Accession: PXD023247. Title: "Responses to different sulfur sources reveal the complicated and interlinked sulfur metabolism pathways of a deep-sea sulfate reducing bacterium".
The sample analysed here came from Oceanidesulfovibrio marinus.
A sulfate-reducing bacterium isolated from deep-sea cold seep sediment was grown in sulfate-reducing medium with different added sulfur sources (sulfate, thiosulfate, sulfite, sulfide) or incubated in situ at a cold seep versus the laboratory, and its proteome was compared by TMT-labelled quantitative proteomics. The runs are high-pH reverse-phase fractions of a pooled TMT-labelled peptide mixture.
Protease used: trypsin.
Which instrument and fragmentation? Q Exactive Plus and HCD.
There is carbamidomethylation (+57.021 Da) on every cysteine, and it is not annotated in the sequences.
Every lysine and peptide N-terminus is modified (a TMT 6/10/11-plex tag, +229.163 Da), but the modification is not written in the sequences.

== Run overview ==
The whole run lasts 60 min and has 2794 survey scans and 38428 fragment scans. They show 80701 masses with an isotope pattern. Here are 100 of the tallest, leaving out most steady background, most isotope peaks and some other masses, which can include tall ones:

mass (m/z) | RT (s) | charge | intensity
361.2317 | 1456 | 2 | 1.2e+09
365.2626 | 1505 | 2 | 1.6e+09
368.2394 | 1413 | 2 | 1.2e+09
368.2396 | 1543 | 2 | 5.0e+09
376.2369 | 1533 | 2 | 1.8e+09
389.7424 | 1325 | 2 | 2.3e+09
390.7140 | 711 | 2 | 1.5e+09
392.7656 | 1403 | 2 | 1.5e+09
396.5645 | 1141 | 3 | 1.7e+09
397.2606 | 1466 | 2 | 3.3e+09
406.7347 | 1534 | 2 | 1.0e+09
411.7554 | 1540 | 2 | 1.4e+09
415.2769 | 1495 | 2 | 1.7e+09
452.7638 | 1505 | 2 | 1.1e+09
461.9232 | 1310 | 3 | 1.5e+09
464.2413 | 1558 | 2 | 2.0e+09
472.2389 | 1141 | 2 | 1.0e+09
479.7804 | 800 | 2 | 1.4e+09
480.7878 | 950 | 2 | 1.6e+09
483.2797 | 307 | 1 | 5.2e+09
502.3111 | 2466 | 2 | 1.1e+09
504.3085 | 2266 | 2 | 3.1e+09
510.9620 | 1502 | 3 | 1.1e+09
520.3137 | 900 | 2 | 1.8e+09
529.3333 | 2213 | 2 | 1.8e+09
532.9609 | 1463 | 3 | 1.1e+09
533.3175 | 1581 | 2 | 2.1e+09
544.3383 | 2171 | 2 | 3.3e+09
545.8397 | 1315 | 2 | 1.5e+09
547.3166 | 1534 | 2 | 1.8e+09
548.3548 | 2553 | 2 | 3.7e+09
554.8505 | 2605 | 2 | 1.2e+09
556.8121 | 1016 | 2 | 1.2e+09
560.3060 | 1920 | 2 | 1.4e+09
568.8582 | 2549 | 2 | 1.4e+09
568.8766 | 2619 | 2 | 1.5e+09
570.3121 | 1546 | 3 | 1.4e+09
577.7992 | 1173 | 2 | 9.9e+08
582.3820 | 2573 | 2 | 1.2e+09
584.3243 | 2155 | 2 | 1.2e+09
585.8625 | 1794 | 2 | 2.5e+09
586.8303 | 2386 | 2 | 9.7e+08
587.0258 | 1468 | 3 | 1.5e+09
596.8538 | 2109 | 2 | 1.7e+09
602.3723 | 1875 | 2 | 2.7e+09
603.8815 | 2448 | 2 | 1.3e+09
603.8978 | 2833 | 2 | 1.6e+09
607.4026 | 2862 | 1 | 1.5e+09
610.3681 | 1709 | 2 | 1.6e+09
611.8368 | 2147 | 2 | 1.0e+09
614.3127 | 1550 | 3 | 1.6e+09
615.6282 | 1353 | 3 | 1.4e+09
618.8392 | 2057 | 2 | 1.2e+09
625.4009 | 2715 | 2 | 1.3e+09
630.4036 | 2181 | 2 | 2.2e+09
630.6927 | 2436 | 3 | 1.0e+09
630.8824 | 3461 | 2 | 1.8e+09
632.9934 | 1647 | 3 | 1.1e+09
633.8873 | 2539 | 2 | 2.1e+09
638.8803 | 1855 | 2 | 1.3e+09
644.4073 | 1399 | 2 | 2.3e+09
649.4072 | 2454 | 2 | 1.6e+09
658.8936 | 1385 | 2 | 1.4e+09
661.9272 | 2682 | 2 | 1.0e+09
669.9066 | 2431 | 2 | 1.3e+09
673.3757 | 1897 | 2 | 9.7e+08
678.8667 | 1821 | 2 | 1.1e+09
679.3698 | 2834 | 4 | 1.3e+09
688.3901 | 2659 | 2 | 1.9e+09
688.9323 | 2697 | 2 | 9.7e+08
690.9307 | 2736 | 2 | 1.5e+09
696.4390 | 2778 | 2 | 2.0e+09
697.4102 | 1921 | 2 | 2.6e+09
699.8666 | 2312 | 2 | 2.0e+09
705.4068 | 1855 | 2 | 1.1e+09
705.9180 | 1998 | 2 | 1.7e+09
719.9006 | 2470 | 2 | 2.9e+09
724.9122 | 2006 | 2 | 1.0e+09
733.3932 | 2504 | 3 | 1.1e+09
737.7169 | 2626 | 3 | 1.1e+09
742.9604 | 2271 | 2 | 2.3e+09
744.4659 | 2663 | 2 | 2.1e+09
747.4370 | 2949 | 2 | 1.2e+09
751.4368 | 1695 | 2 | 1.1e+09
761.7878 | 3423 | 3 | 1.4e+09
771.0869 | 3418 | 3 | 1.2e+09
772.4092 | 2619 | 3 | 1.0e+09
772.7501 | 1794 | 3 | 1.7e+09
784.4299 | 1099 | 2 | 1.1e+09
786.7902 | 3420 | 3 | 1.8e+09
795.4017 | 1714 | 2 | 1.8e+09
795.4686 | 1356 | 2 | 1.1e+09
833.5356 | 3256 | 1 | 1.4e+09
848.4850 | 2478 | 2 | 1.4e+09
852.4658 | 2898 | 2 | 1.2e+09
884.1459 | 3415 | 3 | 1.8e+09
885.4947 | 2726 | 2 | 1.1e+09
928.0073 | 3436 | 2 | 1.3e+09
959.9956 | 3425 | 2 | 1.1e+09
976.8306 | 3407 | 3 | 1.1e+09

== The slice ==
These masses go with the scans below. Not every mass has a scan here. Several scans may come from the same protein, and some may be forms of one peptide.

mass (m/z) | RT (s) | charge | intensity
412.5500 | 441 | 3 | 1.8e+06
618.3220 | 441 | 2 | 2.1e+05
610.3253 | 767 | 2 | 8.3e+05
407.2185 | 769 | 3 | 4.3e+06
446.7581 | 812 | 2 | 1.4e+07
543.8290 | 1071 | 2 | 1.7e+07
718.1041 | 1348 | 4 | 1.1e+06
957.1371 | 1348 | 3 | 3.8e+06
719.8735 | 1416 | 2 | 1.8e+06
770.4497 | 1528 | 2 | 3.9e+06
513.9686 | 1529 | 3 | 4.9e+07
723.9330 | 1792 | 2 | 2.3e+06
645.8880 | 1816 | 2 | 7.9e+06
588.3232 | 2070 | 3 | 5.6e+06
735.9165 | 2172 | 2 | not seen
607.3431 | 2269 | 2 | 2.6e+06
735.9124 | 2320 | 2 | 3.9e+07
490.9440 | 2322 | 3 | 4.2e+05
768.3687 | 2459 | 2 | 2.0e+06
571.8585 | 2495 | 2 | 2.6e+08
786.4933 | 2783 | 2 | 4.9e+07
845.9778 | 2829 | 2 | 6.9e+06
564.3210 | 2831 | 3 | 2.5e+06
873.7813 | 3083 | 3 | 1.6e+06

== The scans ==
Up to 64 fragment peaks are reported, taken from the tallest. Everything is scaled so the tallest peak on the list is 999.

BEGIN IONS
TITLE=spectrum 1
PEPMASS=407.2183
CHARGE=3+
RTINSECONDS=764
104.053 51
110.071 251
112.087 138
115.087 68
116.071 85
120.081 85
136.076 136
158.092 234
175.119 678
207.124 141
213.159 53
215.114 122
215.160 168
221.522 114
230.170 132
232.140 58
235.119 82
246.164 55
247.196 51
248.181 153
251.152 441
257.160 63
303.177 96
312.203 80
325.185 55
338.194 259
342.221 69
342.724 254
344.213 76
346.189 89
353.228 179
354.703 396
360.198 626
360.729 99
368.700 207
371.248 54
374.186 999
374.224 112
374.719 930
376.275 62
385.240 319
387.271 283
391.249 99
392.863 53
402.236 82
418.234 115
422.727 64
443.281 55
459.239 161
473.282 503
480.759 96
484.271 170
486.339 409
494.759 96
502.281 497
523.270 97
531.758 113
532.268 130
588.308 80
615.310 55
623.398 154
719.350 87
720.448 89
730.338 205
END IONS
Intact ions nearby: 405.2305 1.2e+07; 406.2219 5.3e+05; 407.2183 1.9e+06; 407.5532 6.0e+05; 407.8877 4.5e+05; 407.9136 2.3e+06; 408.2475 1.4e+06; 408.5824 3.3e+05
Interpreted peaks:
y1 +R 175.12
y2 +G 232.14
y3 +A 303.18
y4 +G 360.20
y5 +I 473.28
y6 +D 588.31
y7 +M 719.35
b2(2+) +RD 251.15
b4(2+) +MD 374.19
b6(2+) +IG 459.24
b7(2+) +A 494.76
b8(2+) +G 523.27
y1-NH3 158.09
y2-NH3 215.11
b2-NH3 484.27
b3-NH3 615.31
b4-NH3 730.34
immonium M 104.05
immonium R-NH3 112.09
intact tag 230.17
Ranking:
1. RDMDIGAGR (0.99)
From: Right-handed parallel beta-helix repeat-containing protein (E8L03_02975, A0ABX6NBI6)
Probably mixed in: GSQPHVIVR [z=3] - b2 374.22, y3 387.27, y4 486.34, b3 502.28, y5 623.40, y6 720.45

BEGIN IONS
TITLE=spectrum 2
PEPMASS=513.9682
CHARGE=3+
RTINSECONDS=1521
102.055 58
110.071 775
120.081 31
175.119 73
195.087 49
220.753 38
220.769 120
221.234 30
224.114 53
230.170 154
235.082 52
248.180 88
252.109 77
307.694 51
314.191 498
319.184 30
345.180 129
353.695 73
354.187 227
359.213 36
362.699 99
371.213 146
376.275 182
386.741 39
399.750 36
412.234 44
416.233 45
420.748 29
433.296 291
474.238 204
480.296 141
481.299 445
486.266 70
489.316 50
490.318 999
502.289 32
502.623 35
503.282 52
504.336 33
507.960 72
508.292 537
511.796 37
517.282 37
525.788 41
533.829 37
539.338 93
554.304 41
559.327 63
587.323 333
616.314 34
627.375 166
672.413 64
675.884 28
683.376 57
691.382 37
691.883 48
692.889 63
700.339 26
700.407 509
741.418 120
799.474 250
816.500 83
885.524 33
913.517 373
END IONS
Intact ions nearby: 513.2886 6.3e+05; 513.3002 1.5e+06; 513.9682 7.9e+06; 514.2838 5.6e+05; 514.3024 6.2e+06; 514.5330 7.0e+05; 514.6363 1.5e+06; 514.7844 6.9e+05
Interpreted peaks:
y1 +K 376.28
y2 +G 433.30
y3 +G 490.32
y4 +H 627.38
y4(2+) 314.19
y5 +N 741.42
y5(2+) 371.21
y6(2+) +V 420.75
y8(2+) +LL 533.83
b1 +E 359.21
b2 +D 474.24
b3 +L 587.32
b4 +L 700.41
b5 +V 799.47
b6 +N 913.52
b7(2+) +H 525.79
b8(2+) +G 554.30
y5-NH3(2+) 362.70
y6-NH3(2+) 412.23
b7-NH3(2+) 517.28
a3 559.33
a4 672.41
a6 885.52
prec-H2O(3+) 507.96
prec-NH3(3+) 508.29
internal HG 195.09
internal NH-CO 224.11
internal NH 252.11
immonium E 102.06
immonium H 110.07
intact tag 230.17
Ranking:
1. EDLLVNHGGK (0.99)
From: NADH-quinone oxidoreductase subunit I (nuoI, A0A6P1ZHE7)

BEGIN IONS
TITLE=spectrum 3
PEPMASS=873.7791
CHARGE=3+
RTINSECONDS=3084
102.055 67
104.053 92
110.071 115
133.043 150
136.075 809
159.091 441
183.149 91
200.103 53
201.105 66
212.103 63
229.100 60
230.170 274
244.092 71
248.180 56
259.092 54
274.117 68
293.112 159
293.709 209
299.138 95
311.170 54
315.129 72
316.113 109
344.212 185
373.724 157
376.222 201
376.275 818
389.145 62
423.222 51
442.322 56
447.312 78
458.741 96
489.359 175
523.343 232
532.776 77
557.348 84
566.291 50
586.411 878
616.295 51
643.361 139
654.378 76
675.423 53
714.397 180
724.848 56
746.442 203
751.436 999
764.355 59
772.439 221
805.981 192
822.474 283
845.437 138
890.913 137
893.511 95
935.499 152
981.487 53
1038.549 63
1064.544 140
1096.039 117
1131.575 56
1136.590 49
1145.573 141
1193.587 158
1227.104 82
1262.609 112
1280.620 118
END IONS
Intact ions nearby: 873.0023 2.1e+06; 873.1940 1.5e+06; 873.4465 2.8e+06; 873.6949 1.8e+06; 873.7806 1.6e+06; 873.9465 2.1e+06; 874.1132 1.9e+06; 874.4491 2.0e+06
Interpreted peaks:
y1 +K 376.28
y2 +F 523.34
y3 +M 654.38
y4 +P 751.44
y4(2+) 376.22
y5 +A 822.47
y6 +A 893.51
y8 +DQ 1136.59
b2 +LV 442.32
b3 +D 557.35
b6 +SGA 772.44
b7 +Y 935.50
b8 +E 1064.54
b9 +E 1193.59
b10 +S 1280.62
b10-H2O 1262.61
internal QA 200.10
internal PM-CO 201.11
internal PM 229.10
internal DQ 244.09
internal EE 259.09
internal YE 293.11
internal DQA 315.13
immonium E 102.06
immonium M 104.05
immonium Y 136.08
immonium W 159.09
intact tag 230.17
Ranking:
1. LVDSGAYEESW(ox)DQAAPMFK via the M+1 peak (0.90)
From: DUF4019 domain-containing protein (E8L03_13935, A0ABX6NH82)

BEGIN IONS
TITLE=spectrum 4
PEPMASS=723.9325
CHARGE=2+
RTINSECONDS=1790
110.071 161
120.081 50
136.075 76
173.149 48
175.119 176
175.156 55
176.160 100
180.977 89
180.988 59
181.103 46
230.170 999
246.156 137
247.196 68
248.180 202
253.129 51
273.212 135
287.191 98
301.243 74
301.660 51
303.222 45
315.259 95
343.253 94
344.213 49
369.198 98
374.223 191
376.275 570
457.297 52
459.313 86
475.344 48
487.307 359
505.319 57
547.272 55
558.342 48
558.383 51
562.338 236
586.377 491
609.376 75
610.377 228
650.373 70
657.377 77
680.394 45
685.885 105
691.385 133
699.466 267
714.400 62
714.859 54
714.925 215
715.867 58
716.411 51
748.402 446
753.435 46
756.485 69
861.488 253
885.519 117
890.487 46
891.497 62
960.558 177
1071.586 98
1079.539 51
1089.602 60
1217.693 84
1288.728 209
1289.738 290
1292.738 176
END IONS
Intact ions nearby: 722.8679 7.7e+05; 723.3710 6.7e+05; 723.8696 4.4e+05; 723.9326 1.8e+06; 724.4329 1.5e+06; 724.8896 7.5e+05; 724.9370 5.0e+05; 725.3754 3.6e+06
Interpreted peaks:
y1 +K 376.28
y2 +E 505.32
y3 +G 562.34
y4 +E 691.39
y5 +G 748.40
y6 +I 861.49
y7 +V 960.56
b1 +G 287.19
b2 +S 374.22
b3 +I 487.31
b4 +V 586.38
b5 +I 699.47
b6 +G 756.49
b7 +E 885.52
b9 +GE 1071.59
a3 459.31
a4 558.38
prec-H2O(2+) 714.93
intact tag 230.17
Ranking:
1. GSIVIGEGEK (0.99)
From: Fructose-1,6-bisphosphatase (glpX, A0A6P1ZMW9)

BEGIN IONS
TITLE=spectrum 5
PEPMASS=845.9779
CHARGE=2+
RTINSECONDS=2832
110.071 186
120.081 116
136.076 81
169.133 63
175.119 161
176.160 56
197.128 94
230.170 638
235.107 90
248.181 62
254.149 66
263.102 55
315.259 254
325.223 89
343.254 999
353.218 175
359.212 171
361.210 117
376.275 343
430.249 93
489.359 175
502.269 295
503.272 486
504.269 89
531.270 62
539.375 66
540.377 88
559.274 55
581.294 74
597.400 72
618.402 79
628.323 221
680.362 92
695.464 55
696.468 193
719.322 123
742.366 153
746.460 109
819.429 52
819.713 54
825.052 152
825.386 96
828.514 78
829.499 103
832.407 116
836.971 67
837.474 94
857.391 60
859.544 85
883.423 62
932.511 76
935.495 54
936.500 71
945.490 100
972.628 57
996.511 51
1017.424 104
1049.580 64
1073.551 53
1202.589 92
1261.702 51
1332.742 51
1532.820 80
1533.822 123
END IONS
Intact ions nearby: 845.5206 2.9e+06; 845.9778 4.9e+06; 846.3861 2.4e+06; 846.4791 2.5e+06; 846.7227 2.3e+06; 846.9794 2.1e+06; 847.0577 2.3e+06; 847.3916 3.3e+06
Interpreted peaks:
y1 +K 376.28
y2 +L 489.36
y3 +E 618.40
y4 +Q 746.46
y5 +L 859.54
y6 +L 972.63
y8 +CE 1261.70
y9 +A 1332.74
b1 +E 359.21
b2 +A 430.25
b4 +CE 719.32
b5 +L 832.41
b6 +L 945.49
b7 +Q 1073.55
b8 +E 1202.59
prec-H2O(2+) 836.97
intact tag 230.17
prec-H2O(2+)+i 837.47
Ranking:
1. EACELLQELK (0.99)
From: Uncharacterized protein (DQK91_06345, A0A6P1ZM60)
Probably mixed in: MM(ox)DFLLLCNHCDNPPCVR [z=3] - y1 175.12, y4 531.27, y5 628.32, y6 742.37, y7 857.39, b5 883.42, b6 996.51, y8 1017.42

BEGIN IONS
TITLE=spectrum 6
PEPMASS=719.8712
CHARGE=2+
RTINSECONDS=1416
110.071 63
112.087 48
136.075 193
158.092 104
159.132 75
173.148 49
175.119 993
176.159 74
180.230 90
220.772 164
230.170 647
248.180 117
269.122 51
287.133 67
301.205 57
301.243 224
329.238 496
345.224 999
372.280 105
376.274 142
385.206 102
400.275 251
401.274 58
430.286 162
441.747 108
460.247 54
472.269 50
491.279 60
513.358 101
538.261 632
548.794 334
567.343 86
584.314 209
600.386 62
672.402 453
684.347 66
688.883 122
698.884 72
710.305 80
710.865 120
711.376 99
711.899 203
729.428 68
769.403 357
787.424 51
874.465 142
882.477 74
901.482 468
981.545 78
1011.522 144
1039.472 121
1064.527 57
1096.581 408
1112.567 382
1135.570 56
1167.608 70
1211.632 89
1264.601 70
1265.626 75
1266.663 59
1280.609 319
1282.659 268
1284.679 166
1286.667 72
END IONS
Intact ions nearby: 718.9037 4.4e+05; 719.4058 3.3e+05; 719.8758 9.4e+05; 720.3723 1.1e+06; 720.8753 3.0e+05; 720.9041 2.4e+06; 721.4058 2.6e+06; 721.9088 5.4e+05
Interpreted peaks: nothing assigned
Ranking: none found

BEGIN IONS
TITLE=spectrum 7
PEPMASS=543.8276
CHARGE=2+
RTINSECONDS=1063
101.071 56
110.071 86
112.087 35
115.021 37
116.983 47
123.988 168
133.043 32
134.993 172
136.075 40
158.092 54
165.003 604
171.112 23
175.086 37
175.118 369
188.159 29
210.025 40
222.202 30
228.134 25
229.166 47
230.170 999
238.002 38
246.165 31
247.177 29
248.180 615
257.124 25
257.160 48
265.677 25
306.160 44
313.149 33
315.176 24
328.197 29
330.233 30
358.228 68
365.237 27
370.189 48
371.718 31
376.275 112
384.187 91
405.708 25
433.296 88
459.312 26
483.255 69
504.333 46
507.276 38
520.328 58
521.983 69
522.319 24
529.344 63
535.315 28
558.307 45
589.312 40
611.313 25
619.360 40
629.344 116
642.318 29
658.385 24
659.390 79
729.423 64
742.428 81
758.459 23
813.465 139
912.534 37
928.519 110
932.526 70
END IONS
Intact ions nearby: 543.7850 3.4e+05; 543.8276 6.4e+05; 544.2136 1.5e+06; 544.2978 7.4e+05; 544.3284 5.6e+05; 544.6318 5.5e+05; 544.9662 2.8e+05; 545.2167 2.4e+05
Interpreted peaks:
y1 +R 175.12
y5 529.34
y6 +E 658.39
y7 +A 729.42
b1 +Q 358.23
b3 +AE 558.31
b4 +A 629.34
b5 +I 742.43
b6 +A 813.47
b7 +V 912.53
y1-NH3 158.09
y2-NH3 257.16
y3-NH3 328.20
a1 330.23
prec-NH3(2+) 535.32
immonium Q 101.07
immonium R-NH3 112.09
intact tag 230.17
Ranking:
1. QAEAIAVR (0.99)
From: HD domain-containing protein (DQK91_18200, A0A6P1ZFM1)

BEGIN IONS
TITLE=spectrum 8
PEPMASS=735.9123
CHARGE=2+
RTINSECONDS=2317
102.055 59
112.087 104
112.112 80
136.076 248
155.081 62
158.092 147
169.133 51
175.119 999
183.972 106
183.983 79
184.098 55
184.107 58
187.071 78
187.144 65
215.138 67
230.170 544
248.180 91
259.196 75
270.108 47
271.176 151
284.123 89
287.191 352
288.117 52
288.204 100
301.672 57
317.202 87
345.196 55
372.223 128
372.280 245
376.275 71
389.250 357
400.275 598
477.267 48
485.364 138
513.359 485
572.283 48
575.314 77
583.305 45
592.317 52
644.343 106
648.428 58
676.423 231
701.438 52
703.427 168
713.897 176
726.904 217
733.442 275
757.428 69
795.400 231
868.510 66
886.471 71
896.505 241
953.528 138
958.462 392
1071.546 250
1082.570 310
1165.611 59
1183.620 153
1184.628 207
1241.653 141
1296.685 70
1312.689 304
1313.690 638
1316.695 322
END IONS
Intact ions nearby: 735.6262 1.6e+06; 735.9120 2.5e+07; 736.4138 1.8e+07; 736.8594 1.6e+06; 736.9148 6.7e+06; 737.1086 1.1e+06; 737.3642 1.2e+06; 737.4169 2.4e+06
Interpreted peaks:
y1 +R 175.12
y2 +L 288.20
y3 +T 389.25
y5 +GE 575.31
y7 +GY 795.40
y8 +Y 958.46
y9 +I 1071.55
y10 +L 1184.63
b1 +G 287.19
b2 +L 400.28
b3 +I 513.36
b4 +Y 676.42
b5 +G 733.44
b6 +Y 896.51
b7 +G 953.53
b8 +E 1082.57
b9 +T 1183.62
y1-NH3 158.09
y2-NH3 271.18
y3-NH3 372.22
b9-H2O 1165.61
a1 259.20
a2 372.28
a3 485.36
a4 648.43
a6 868.51
prec-H2O(2+) 726.90
internal GE 187.07
internal TL-CO 187.14
internal TL 215.14
internal GET-H2O 270.11
internal GET 288.12
immonium E 102.06
immonium R-NH3 112.09
immonium Y 136.08
intact tag 230.17
Ranking:
1. GLIYGYGETLR (0.99)
From: NADH-quinone oxidoreductase subunit I (nuoI, A0A6P1ZHE7)

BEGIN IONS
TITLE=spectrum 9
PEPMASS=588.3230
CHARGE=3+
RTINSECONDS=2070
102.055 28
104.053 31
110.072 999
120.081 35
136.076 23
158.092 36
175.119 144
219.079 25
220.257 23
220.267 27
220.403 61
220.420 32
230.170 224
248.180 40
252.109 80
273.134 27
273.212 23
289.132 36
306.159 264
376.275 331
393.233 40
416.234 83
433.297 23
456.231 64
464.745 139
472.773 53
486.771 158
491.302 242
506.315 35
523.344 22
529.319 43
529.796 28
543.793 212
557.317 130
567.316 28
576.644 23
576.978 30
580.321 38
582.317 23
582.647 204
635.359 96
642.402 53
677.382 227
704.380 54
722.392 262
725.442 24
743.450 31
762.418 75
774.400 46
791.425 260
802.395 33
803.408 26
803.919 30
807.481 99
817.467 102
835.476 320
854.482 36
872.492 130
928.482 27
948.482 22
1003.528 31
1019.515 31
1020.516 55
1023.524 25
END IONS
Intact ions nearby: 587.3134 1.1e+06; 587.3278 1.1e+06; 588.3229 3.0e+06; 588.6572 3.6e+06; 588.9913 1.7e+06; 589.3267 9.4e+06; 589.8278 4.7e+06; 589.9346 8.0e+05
Interpreted peaks:
y1 +K 376.28
y2 +D 491.30
y3 +W 677.38
y4 +N 791.43
y5 +H 928.48
y5(2+) 464.75
b1 +Y 393.23
b2 +I 506.32
b3 +E 635.36
b4 +S 722.39
b5 +L 835.48
b6(2+) +H 486.77
b7(2+) +N 543.79
y4-NH3 774.40
y5-NH3(2+) 456.23
b4-H2O 704.38
b5-H2O 817.47
a5 807.48
prec-H2O(3+) 582.32
prec-NH3(3+) 582.65
internal HN 252.11
immonium E 102.06
immonium H 110.07
immonium Y 136.08
intact tag 230.17
Ranking:
1. YIESLHNWDK (0.99)
From: Fructose-1,6-bisphosphatase (glpX, A0A6P1ZMW9)

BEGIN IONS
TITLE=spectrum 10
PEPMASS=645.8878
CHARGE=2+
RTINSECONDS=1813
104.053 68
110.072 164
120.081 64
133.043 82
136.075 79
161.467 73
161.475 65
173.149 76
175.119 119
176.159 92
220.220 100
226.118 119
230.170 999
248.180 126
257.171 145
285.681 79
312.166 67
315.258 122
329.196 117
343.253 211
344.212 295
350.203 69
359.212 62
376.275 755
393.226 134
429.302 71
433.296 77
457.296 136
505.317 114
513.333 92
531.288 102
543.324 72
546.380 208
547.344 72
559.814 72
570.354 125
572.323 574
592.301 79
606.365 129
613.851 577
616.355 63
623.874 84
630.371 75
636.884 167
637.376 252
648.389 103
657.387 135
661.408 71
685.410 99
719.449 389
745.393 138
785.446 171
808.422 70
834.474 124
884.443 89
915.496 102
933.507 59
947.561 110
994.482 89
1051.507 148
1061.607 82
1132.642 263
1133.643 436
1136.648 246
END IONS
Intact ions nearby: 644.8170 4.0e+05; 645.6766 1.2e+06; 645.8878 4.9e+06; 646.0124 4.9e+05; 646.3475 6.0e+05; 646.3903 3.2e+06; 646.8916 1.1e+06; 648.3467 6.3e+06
Interpreted peaks:
y1 +K 376.28
y2 +E 505.32
y3 +T 606.37
y4 +L 719.45
y5 +D 834.47
y6 +L 947.56
b1 +N 344.21
b2 +L 457.30
b3 +D 572.32
b4 +L 685.41
b6 +TE 915.50
a2 429.30
prec-H2O(2+) 636.88
prec-NH3(2+) 637.38
intact tag 230.17
Ranking:
1. NLDLTEK (0.50)
2. NIDLTEK (0.50)
I/L variants: identical fragment masses.
From: Tetratricopeptide repeat-containing protein (E8L03_01920, A0ABX6NBN5)

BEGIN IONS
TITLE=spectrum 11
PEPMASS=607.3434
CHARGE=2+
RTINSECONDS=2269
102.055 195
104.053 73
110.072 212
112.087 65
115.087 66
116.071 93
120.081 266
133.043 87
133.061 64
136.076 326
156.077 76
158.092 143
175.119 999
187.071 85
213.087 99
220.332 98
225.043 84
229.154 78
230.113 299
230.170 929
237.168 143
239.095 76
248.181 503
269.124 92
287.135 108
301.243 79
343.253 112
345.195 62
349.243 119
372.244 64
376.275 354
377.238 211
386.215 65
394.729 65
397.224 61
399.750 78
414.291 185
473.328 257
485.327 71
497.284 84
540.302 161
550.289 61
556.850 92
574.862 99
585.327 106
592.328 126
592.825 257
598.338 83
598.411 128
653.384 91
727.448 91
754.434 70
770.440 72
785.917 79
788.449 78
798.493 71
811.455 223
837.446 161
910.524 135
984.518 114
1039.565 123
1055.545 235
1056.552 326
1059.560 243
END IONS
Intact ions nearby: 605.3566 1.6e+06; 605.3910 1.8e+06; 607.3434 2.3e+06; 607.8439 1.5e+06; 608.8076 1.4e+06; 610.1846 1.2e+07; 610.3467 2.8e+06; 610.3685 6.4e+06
Interpreted peaks:
y1 +R 175.12
y7 837.45
b1 +F 377.24
b2 +Y 540.30
b3 +L 653.38
b4 +T 754.43
b5 +G 811.46
b6 +V 910.52
b7 +E 1039.57
y1-NH3 158.09
y2-NH3 287.14
a1 349.24
prec-H2O(2+) 598.34
immonium E 102.06
immonium R-NH3 112.09
immonium F 120.08
immonium Y 136.08
intact tag 230.17
Ranking:
1. FYLTGVER (0.99)
From: Tetratricopeptide repeat-containing protein (E8L03_01920, A0ABX6NBN5)

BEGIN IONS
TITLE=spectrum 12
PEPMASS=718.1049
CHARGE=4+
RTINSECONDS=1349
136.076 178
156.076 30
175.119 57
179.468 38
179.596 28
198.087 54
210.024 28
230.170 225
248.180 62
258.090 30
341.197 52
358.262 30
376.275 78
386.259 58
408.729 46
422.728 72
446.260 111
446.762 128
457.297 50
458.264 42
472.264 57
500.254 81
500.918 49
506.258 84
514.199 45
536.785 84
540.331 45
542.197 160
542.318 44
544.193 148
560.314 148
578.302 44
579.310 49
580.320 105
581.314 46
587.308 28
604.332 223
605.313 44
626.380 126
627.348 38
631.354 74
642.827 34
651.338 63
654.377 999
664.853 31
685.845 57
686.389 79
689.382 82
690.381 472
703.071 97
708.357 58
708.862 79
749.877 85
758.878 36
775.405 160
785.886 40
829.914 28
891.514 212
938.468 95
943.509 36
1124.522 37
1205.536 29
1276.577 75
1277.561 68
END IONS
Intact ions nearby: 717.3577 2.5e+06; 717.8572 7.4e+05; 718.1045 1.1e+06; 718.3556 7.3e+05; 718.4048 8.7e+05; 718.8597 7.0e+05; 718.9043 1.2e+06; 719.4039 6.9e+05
Interpreted peaks:
y1 +R 175.12
y6 560.31
y7 +A 631.35
y9 +GS 775.41
y10 +Y 938.47
y12 +GE 1124.52
b4(2+) 341.20
b5(2+) +Y 422.73
b6 +V 943.51
b6(2+) 472.26
b7(2+) +E 536.79
b8(2+) +T 587.31
b9(2+) +Q 651.34
b10(2+) +N 708.36
b11(2+) +T 758.88
b13(2+) +AA 829.91
b8-H2O(2+) 578.30
b9-NH3(2+) 642.83
b11-H2O(2+) 749.88
b12-NH3(2+) 785.89
immonium Y 136.08
intact tag 230.17
b10(2+)+i 708.86
Ranking:
1. VHTNYVETQNTAASGEYGSAGSAGLR (0.99)
From: Right-handed parallel beta-helix repeat-containing protein (E8L03_02975, A0ABX6NBI6)

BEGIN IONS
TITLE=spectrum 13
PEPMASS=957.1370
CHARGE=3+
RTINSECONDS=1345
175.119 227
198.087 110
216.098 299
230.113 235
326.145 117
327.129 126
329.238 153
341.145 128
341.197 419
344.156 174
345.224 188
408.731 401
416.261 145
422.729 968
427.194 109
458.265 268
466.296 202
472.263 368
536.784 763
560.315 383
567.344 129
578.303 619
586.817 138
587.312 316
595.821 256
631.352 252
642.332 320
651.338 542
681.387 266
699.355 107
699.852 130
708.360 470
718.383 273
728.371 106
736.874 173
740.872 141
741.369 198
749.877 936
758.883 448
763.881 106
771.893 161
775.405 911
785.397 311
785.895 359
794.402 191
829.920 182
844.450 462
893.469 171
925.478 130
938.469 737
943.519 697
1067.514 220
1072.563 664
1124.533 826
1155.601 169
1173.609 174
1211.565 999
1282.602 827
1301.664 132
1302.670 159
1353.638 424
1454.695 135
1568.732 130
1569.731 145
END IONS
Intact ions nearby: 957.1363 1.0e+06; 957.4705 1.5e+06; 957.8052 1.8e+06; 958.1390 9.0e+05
The same neutral mass as scan 12, at another charge and at about the same time. The peaks in common include scan 12's b11(2+), b13(2+), y1, y6, y7, y9, y10 and y12.
Interpreted peaks:
y1 +R 175.12
y3 +GL 345.22
y4 +A 416.26
y6 +GS 560.32
y7 +A 631.35
y8 +S 718.38
y9 +G 775.41
y10 +Y 938.47
y11 +E 1067.51
y12 +G 1124.53
y13 +S 1211.57
y14 +A 1282.60
y15 +A 1353.64
y16 +T 1454.70
y17 +N 1568.73
b1 +V 329.24
b2 +H 466.30
b3 +T 567.34
b4 +N 681.39
b4(2+) 341.20
b5 +Y 844.45
b5(2+) 422.73
b6 +V 943.52
b6(2+) 472.26
b7 +E 1072.56
b7(2+) 536.78
b8 +T 1173.61
b8(2+) 587.31
b9 +Q 1301.66
b9(2+) 651.34
b10(2+) +N 708.36
b11(2+) +T 758.88
b12(2+) +A 794.40
b13(2+) +A 829.92
b8-H2O 1155.60
b8-H2O(2+) 578.30
b9-H2O(2+) 642.33
b10-H2O(2+) 699.36
b10-NH3(2+) 699.85
b11-H2O(2+) 749.88
b12-H2O(2+) 785.40
b12-NH3(2+) 785.90
internal TN-H2O 198.09
internal TN 216.10
internal TQ 230.11
internal TQN-H2O 326.15
internal TQN 344.16
b9+i 1302.67
y17+i 1569.73
Ranking:
1. VHTNYVETQNTAASGEYGSAGSAGLR (0.99)
From: Right-handed parallel beta-helix repeat-containing protein (E8L03_02975, A0ABX6NBI6)

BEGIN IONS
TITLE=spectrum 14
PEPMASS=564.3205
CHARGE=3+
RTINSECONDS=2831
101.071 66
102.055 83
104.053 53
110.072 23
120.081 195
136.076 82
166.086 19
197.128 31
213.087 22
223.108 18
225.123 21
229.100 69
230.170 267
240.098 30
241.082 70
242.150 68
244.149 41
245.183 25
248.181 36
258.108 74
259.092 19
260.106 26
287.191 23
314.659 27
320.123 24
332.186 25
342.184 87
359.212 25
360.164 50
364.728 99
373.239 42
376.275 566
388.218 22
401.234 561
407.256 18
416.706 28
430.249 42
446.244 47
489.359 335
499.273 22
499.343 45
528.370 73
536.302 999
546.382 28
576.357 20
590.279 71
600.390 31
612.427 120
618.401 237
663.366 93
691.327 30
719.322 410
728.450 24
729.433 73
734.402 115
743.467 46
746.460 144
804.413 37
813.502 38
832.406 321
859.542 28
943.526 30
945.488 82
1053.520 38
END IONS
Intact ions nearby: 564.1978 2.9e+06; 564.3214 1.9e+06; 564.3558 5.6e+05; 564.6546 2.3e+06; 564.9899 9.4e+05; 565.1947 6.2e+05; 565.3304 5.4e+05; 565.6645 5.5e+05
Same neutral mass as scan 5, in a different charge state and at about the same time. Shared peaks include scan 5's b4, b5, b6, y1, y2, y3, y4 and y5.
Interpreted peaks:
y1 +K 376.28
y2 +L 489.36
y2(2+) 245.18
y3 +E 618.40
y4 +Q 746.46
y5 +L 859.54
b1 +E 359.21
b2 +A 430.25
b3 +C 590.28
b4 +E 719.32
b5 +L 832.41
b6 +L 945.49
y3-H2O 600.39
y4-H2O 728.45
y4-NH3 729.43
y4-H2O(2+) 364.73
a4 691.33
a5 804.41
immonium Q 101.07
immonium E 102.06
intact tag 230.17
Ranking:
1. EACELLQELK (0.99)
From: Uncharacterized protein (DQK91_06345, A0A6P1ZM60)

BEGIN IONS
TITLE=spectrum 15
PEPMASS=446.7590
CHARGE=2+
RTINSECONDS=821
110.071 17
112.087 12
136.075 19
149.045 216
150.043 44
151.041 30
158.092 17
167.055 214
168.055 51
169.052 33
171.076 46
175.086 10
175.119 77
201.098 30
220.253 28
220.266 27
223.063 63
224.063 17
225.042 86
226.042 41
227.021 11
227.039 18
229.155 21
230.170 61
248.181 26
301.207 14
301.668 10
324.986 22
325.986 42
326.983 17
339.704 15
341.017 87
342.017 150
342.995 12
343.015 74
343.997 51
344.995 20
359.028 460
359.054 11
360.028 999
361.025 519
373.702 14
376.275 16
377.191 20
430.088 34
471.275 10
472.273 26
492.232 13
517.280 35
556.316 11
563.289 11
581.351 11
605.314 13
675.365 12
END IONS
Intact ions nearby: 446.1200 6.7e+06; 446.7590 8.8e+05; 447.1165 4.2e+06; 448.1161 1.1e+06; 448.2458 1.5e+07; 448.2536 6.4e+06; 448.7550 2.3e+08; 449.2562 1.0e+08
Interpreted peaks: nothing assigned
Ranking: no reliable match

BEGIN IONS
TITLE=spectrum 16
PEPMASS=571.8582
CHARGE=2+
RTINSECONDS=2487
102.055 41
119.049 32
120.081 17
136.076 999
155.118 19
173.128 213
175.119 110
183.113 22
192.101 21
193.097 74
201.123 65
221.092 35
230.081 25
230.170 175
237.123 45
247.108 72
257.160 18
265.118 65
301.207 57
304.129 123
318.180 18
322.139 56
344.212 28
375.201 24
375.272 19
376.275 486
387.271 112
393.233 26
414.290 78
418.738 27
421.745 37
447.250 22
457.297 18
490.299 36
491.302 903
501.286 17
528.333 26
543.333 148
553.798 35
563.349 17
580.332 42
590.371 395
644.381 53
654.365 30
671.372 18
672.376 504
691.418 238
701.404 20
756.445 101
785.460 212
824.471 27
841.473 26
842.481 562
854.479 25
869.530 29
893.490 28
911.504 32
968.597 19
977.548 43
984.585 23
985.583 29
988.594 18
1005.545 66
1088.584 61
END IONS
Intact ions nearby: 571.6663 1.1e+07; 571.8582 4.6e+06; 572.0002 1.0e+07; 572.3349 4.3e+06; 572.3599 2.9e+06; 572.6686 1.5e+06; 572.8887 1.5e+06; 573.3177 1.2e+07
Interpreted peaks:
y1 +R 175.12
y3 +LV 387.27
b1 +N 344.21
b2 +L 457.30
b3 +A 528.33
b5 +LD 756.45
b6 +L 869.53
b7 +V 968.60
y2-NH3 257.16
prec-NH3(2+) 563.35
intact tag 230.17
Ranking:
1. NLALDLVR (0.90)
From: Fructose-1,6-bisphosphatase (glpX, A0A6P1ZMW9)

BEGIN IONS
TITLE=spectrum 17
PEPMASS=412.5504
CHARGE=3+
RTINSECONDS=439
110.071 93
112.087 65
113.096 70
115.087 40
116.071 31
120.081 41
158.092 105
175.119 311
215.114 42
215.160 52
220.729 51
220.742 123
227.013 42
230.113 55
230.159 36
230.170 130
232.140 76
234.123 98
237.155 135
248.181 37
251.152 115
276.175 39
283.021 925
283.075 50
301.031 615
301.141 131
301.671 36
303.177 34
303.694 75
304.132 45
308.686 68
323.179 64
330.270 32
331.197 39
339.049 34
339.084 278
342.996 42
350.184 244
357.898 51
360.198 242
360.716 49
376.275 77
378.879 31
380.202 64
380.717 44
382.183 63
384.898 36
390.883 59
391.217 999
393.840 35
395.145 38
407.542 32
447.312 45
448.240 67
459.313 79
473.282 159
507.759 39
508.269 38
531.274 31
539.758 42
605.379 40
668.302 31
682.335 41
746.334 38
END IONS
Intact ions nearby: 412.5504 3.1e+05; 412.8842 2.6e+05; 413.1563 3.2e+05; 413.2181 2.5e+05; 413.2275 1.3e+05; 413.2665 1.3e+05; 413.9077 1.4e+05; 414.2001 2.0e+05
Compared with scan 1, the neutral mass is about 16.00 Da heavier. The peaks in common include that scan's b2(2+), y1, y2, y3, y4 and y5. Shifted by that mass, divided by the ion's charge: scan 1's b4(2+) to 382.18.
Interpreted peaks:
y1 +R 175.12
y2 +G 232.14
y3 +A 303.18
y4 +G 360.20
y5 +I 473.28
b2(2+) +RD 251.15
b4(2+) +M(ox)D 382.18
y1-NH3 158.09
y2-NH3 215.11
b4-NH3 746.33
prec-CH4SO(3+) 391.22
immonium R-NH3 112.09
intact tag 230.17
Ranking:
1. RDM(ox)DIGAGR (0.99)
From: Right-handed parallel beta-helix repeat-containing protein (E8L03_02975, A0ABX6NBI6)

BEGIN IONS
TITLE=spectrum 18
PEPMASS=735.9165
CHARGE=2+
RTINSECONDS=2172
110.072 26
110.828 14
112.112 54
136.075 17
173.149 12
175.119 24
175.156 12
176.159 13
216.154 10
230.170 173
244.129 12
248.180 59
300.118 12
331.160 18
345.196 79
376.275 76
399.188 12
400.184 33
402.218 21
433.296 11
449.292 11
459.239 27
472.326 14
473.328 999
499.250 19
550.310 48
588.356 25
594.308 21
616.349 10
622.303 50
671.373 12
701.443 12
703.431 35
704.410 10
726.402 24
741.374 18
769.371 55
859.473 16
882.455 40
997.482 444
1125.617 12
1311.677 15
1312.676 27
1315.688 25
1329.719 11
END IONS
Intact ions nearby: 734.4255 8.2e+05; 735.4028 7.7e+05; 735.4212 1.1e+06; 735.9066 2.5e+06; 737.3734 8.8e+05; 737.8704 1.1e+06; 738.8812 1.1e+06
Interpreted peaks:
y1 +K 376.28
y2 +P 473.33
y3 +D 588.36
y4 +I 701.44
y8 1125.62
b1 +D 345.20
b2 +G 402.22
b3 +G 459.24
b4 +Y 622.30
b5 +F 769.37
b6 +I 882.46
b7 +D 997.48
a4 594.31
a5 741.37
prec-H2O(2+) 726.40
immonium Y 136.08
intact tag 230.17
Ranking:
1. DGGYFIDPK via the M+1 peak (0.90)
From: Uncharacterized protein (DQK91_06345, A0A6P1ZM60)

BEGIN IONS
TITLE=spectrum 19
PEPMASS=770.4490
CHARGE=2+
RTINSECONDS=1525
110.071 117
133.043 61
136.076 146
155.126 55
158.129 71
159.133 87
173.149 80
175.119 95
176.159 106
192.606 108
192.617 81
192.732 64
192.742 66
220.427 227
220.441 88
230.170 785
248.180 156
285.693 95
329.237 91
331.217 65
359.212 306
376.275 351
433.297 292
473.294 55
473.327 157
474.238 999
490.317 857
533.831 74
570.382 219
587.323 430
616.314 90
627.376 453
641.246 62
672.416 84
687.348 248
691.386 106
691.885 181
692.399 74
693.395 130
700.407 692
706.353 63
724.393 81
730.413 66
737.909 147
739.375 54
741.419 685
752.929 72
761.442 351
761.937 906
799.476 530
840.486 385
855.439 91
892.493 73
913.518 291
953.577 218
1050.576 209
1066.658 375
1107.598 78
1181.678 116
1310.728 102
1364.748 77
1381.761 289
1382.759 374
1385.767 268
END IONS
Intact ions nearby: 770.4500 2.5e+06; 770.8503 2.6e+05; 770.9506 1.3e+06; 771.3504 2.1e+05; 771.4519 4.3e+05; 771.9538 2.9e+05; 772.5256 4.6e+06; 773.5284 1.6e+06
The same neutral mass as scan 2, at another charge and at about the same time. Recurring here: that scan's b5, b6, y1, y2, y3, y4, y5 and y8(2+).
Interpreted peaks:
y1 +K 376.28
y2 +G 433.30
y3 +G 490.32
y4 +H 627.38
y5 +N 741.42
y6 +V 840.49
y7 +L 953.58
y8 +L 1066.66
y8(2+) 533.83
y9 +D 1181.68
b1 +E 359.21
b2 +D 474.24
b3 +L 587.32
b4 +L 700.41
b5 +V 799.48
b6 +N 913.52
b7 +H 1050.58
b8 +G 1107.60
y3-NH3 473.29
y5-NH3 724.39
a1 331.22
a4 672.42
prec-H2O(2+) 761.44
prec-NH3(2+) 761.94
immonium H 110.07
intact tag 230.17
Ranking:
1. EDLLVNHGGK (0.99)
From: NADH-quinone oxidoreductase subunit I (nuoI, A0A6P1ZHE7)

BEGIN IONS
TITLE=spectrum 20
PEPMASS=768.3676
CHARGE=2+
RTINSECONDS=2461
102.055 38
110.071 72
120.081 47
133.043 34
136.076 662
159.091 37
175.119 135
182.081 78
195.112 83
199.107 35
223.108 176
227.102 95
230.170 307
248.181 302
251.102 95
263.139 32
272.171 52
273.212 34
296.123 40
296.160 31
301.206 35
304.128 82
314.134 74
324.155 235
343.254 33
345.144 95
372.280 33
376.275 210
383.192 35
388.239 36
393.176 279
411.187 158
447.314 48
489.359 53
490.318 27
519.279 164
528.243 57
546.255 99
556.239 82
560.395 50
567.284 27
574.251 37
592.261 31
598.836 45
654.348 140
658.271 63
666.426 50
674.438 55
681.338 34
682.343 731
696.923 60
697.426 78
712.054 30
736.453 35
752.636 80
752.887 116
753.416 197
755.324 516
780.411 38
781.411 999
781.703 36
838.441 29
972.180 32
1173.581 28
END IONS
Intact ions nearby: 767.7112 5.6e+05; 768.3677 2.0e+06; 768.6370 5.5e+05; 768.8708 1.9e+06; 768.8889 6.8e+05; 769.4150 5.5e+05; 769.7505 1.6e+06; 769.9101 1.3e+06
Interpreted peaks:
y1 +Y 182.08
y2 +Y 345.14
y5 +PES 658.27
y6 +P 755.32
b2 +GT 388.24
b3 +M 519.28
b4 +Y 682.34
b5 +V 781.41
b9-H2O 1173.58
a4 654.35
a5 753.42
internal PP 195.11
internal PE-CO 199.11
internal SY-CO 223.11
internal PE 227.10
internal SY 251.10
internal YV 263.14
internal PES-H2O 296.12
internal PES 314.13
internal PPE 324.16
internal PPES 411.19
internal PPESY 574.25
immonium E 102.06
immonium Y 136.08
intact tag 230.17
Ranking:
1. GTMYVPPESYY (0.99)
From: Fructose-1,6-bisphosphatase (glpX, A0A6P1ZMW9)

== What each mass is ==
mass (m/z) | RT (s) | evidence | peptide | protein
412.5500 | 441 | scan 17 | RDM(ox)DIGAGR | Right-handed parallel beta-helix repeat-containing protein (A0ABX6NBI6)
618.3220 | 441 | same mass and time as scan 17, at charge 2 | RDM(ox)DIGAGR | Right-handed parallel beta-helix repeat-containing protein (A0ABX6NBI6)
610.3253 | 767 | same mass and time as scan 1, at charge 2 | RDMDIGAGR | Right-handed parallel beta-helix repeat-containing protein (A0ABX6NBI6)
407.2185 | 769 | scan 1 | RDMDIGAGR | Right-handed parallel beta-helix repeat-containing protein (A0ABX6NBI6)
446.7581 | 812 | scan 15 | unlabelled | -
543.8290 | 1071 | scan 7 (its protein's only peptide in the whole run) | QAEAIAVR | HD domain-containing protein (A0A6P1ZFM1) (rests on one peptide)
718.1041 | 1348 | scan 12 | VHTNYVETQNTAASGEYGSAGSAGLR | Right-handed parallel beta-helix repeat-containing protein (A0ABX6NBI6)
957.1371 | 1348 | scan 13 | VHTNYVETQNTAASGEYGSAGSAGLR | Right-handed parallel beta-helix repeat-containing protein (A0ABX6NBI6)
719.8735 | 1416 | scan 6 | unlabelled | -
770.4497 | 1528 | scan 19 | EDLLVNHGGK | nuoI
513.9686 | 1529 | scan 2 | EDLLVNHGGK | nuoI
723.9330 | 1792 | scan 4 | GSIVIGEGEK | glpX
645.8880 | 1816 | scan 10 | NLDLTEK (I or L uncertain) | Tetratricopeptide repeat-containing protein (A0ABX6NBN5)
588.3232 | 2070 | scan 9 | YIESLHNWDK | glpX
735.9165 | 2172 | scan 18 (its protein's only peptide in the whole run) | DGGYFIDPK via the M+1 peak | Uncharacterized protein (A0A6P1ZM60) (rests on one peptide)
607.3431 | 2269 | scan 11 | FYLTGVER | Tetratricopeptide repeat-containing protein (A0ABX6NBN5)
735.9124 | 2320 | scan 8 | GLIYGYGETLR | nuoI
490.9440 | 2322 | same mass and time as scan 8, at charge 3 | GLIYGYGETLR | nuoI
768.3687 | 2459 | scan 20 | GTMYVPPESYY | glpX
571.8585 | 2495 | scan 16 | NLALDLVR | glpX
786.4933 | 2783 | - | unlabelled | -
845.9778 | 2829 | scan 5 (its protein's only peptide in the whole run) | EACELLQELK | Uncharacterized protein (A0A6P1ZM60) (rests on one peptide)
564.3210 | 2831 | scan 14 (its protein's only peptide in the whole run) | EACELLQELK | Uncharacterized protein (A0A6P1ZM60) (rests on one peptide)
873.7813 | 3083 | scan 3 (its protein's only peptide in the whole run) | LVDSGAYEESW(ox)DQAAPMFK via the M+1 peak | DUF4019 domain-containing protein (A0ABX6NH82) (rests on one peptide)

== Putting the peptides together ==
- Scans 1, 12, 13 and 17: 2 peptides of Right-handed parallel beta-helix repeat-containing protein (E8L03_02975, A0ABX6NBI6). These scans cover residues 62-70 and 314-339 of its 605 residues.
- Scans 2, 8 and 19: 2 peptides of NADH-quinone oxidoreductase subunit I (nuoI, A0A6P1ZHE7). These scans cover residues 11-21 and 134-143 of its 178 residues.
- Scans 4, 9, 16 and 20: 4 peptides of Fructose-1,6-bisphosphatase (glpX, A0A6P1ZMW9). These scans cover residues 7-14, 54-63, 113-123 and 308-317 of its 327 residues.
- Scans 5, 14 and 18: 2 peptides of Uncharacterized protein (DQK91_06345, A0A6P1ZM60). These scans cover residues 308-316 and 494-503 of its 581 residues.
- Scans 10 and 11: 2 peptides of Tetratricopeptide repeat-containing protein (E8L03_01920, A0ABX6NBN5). These scans cover residues 162-169 and 424-430 of its 574 residues.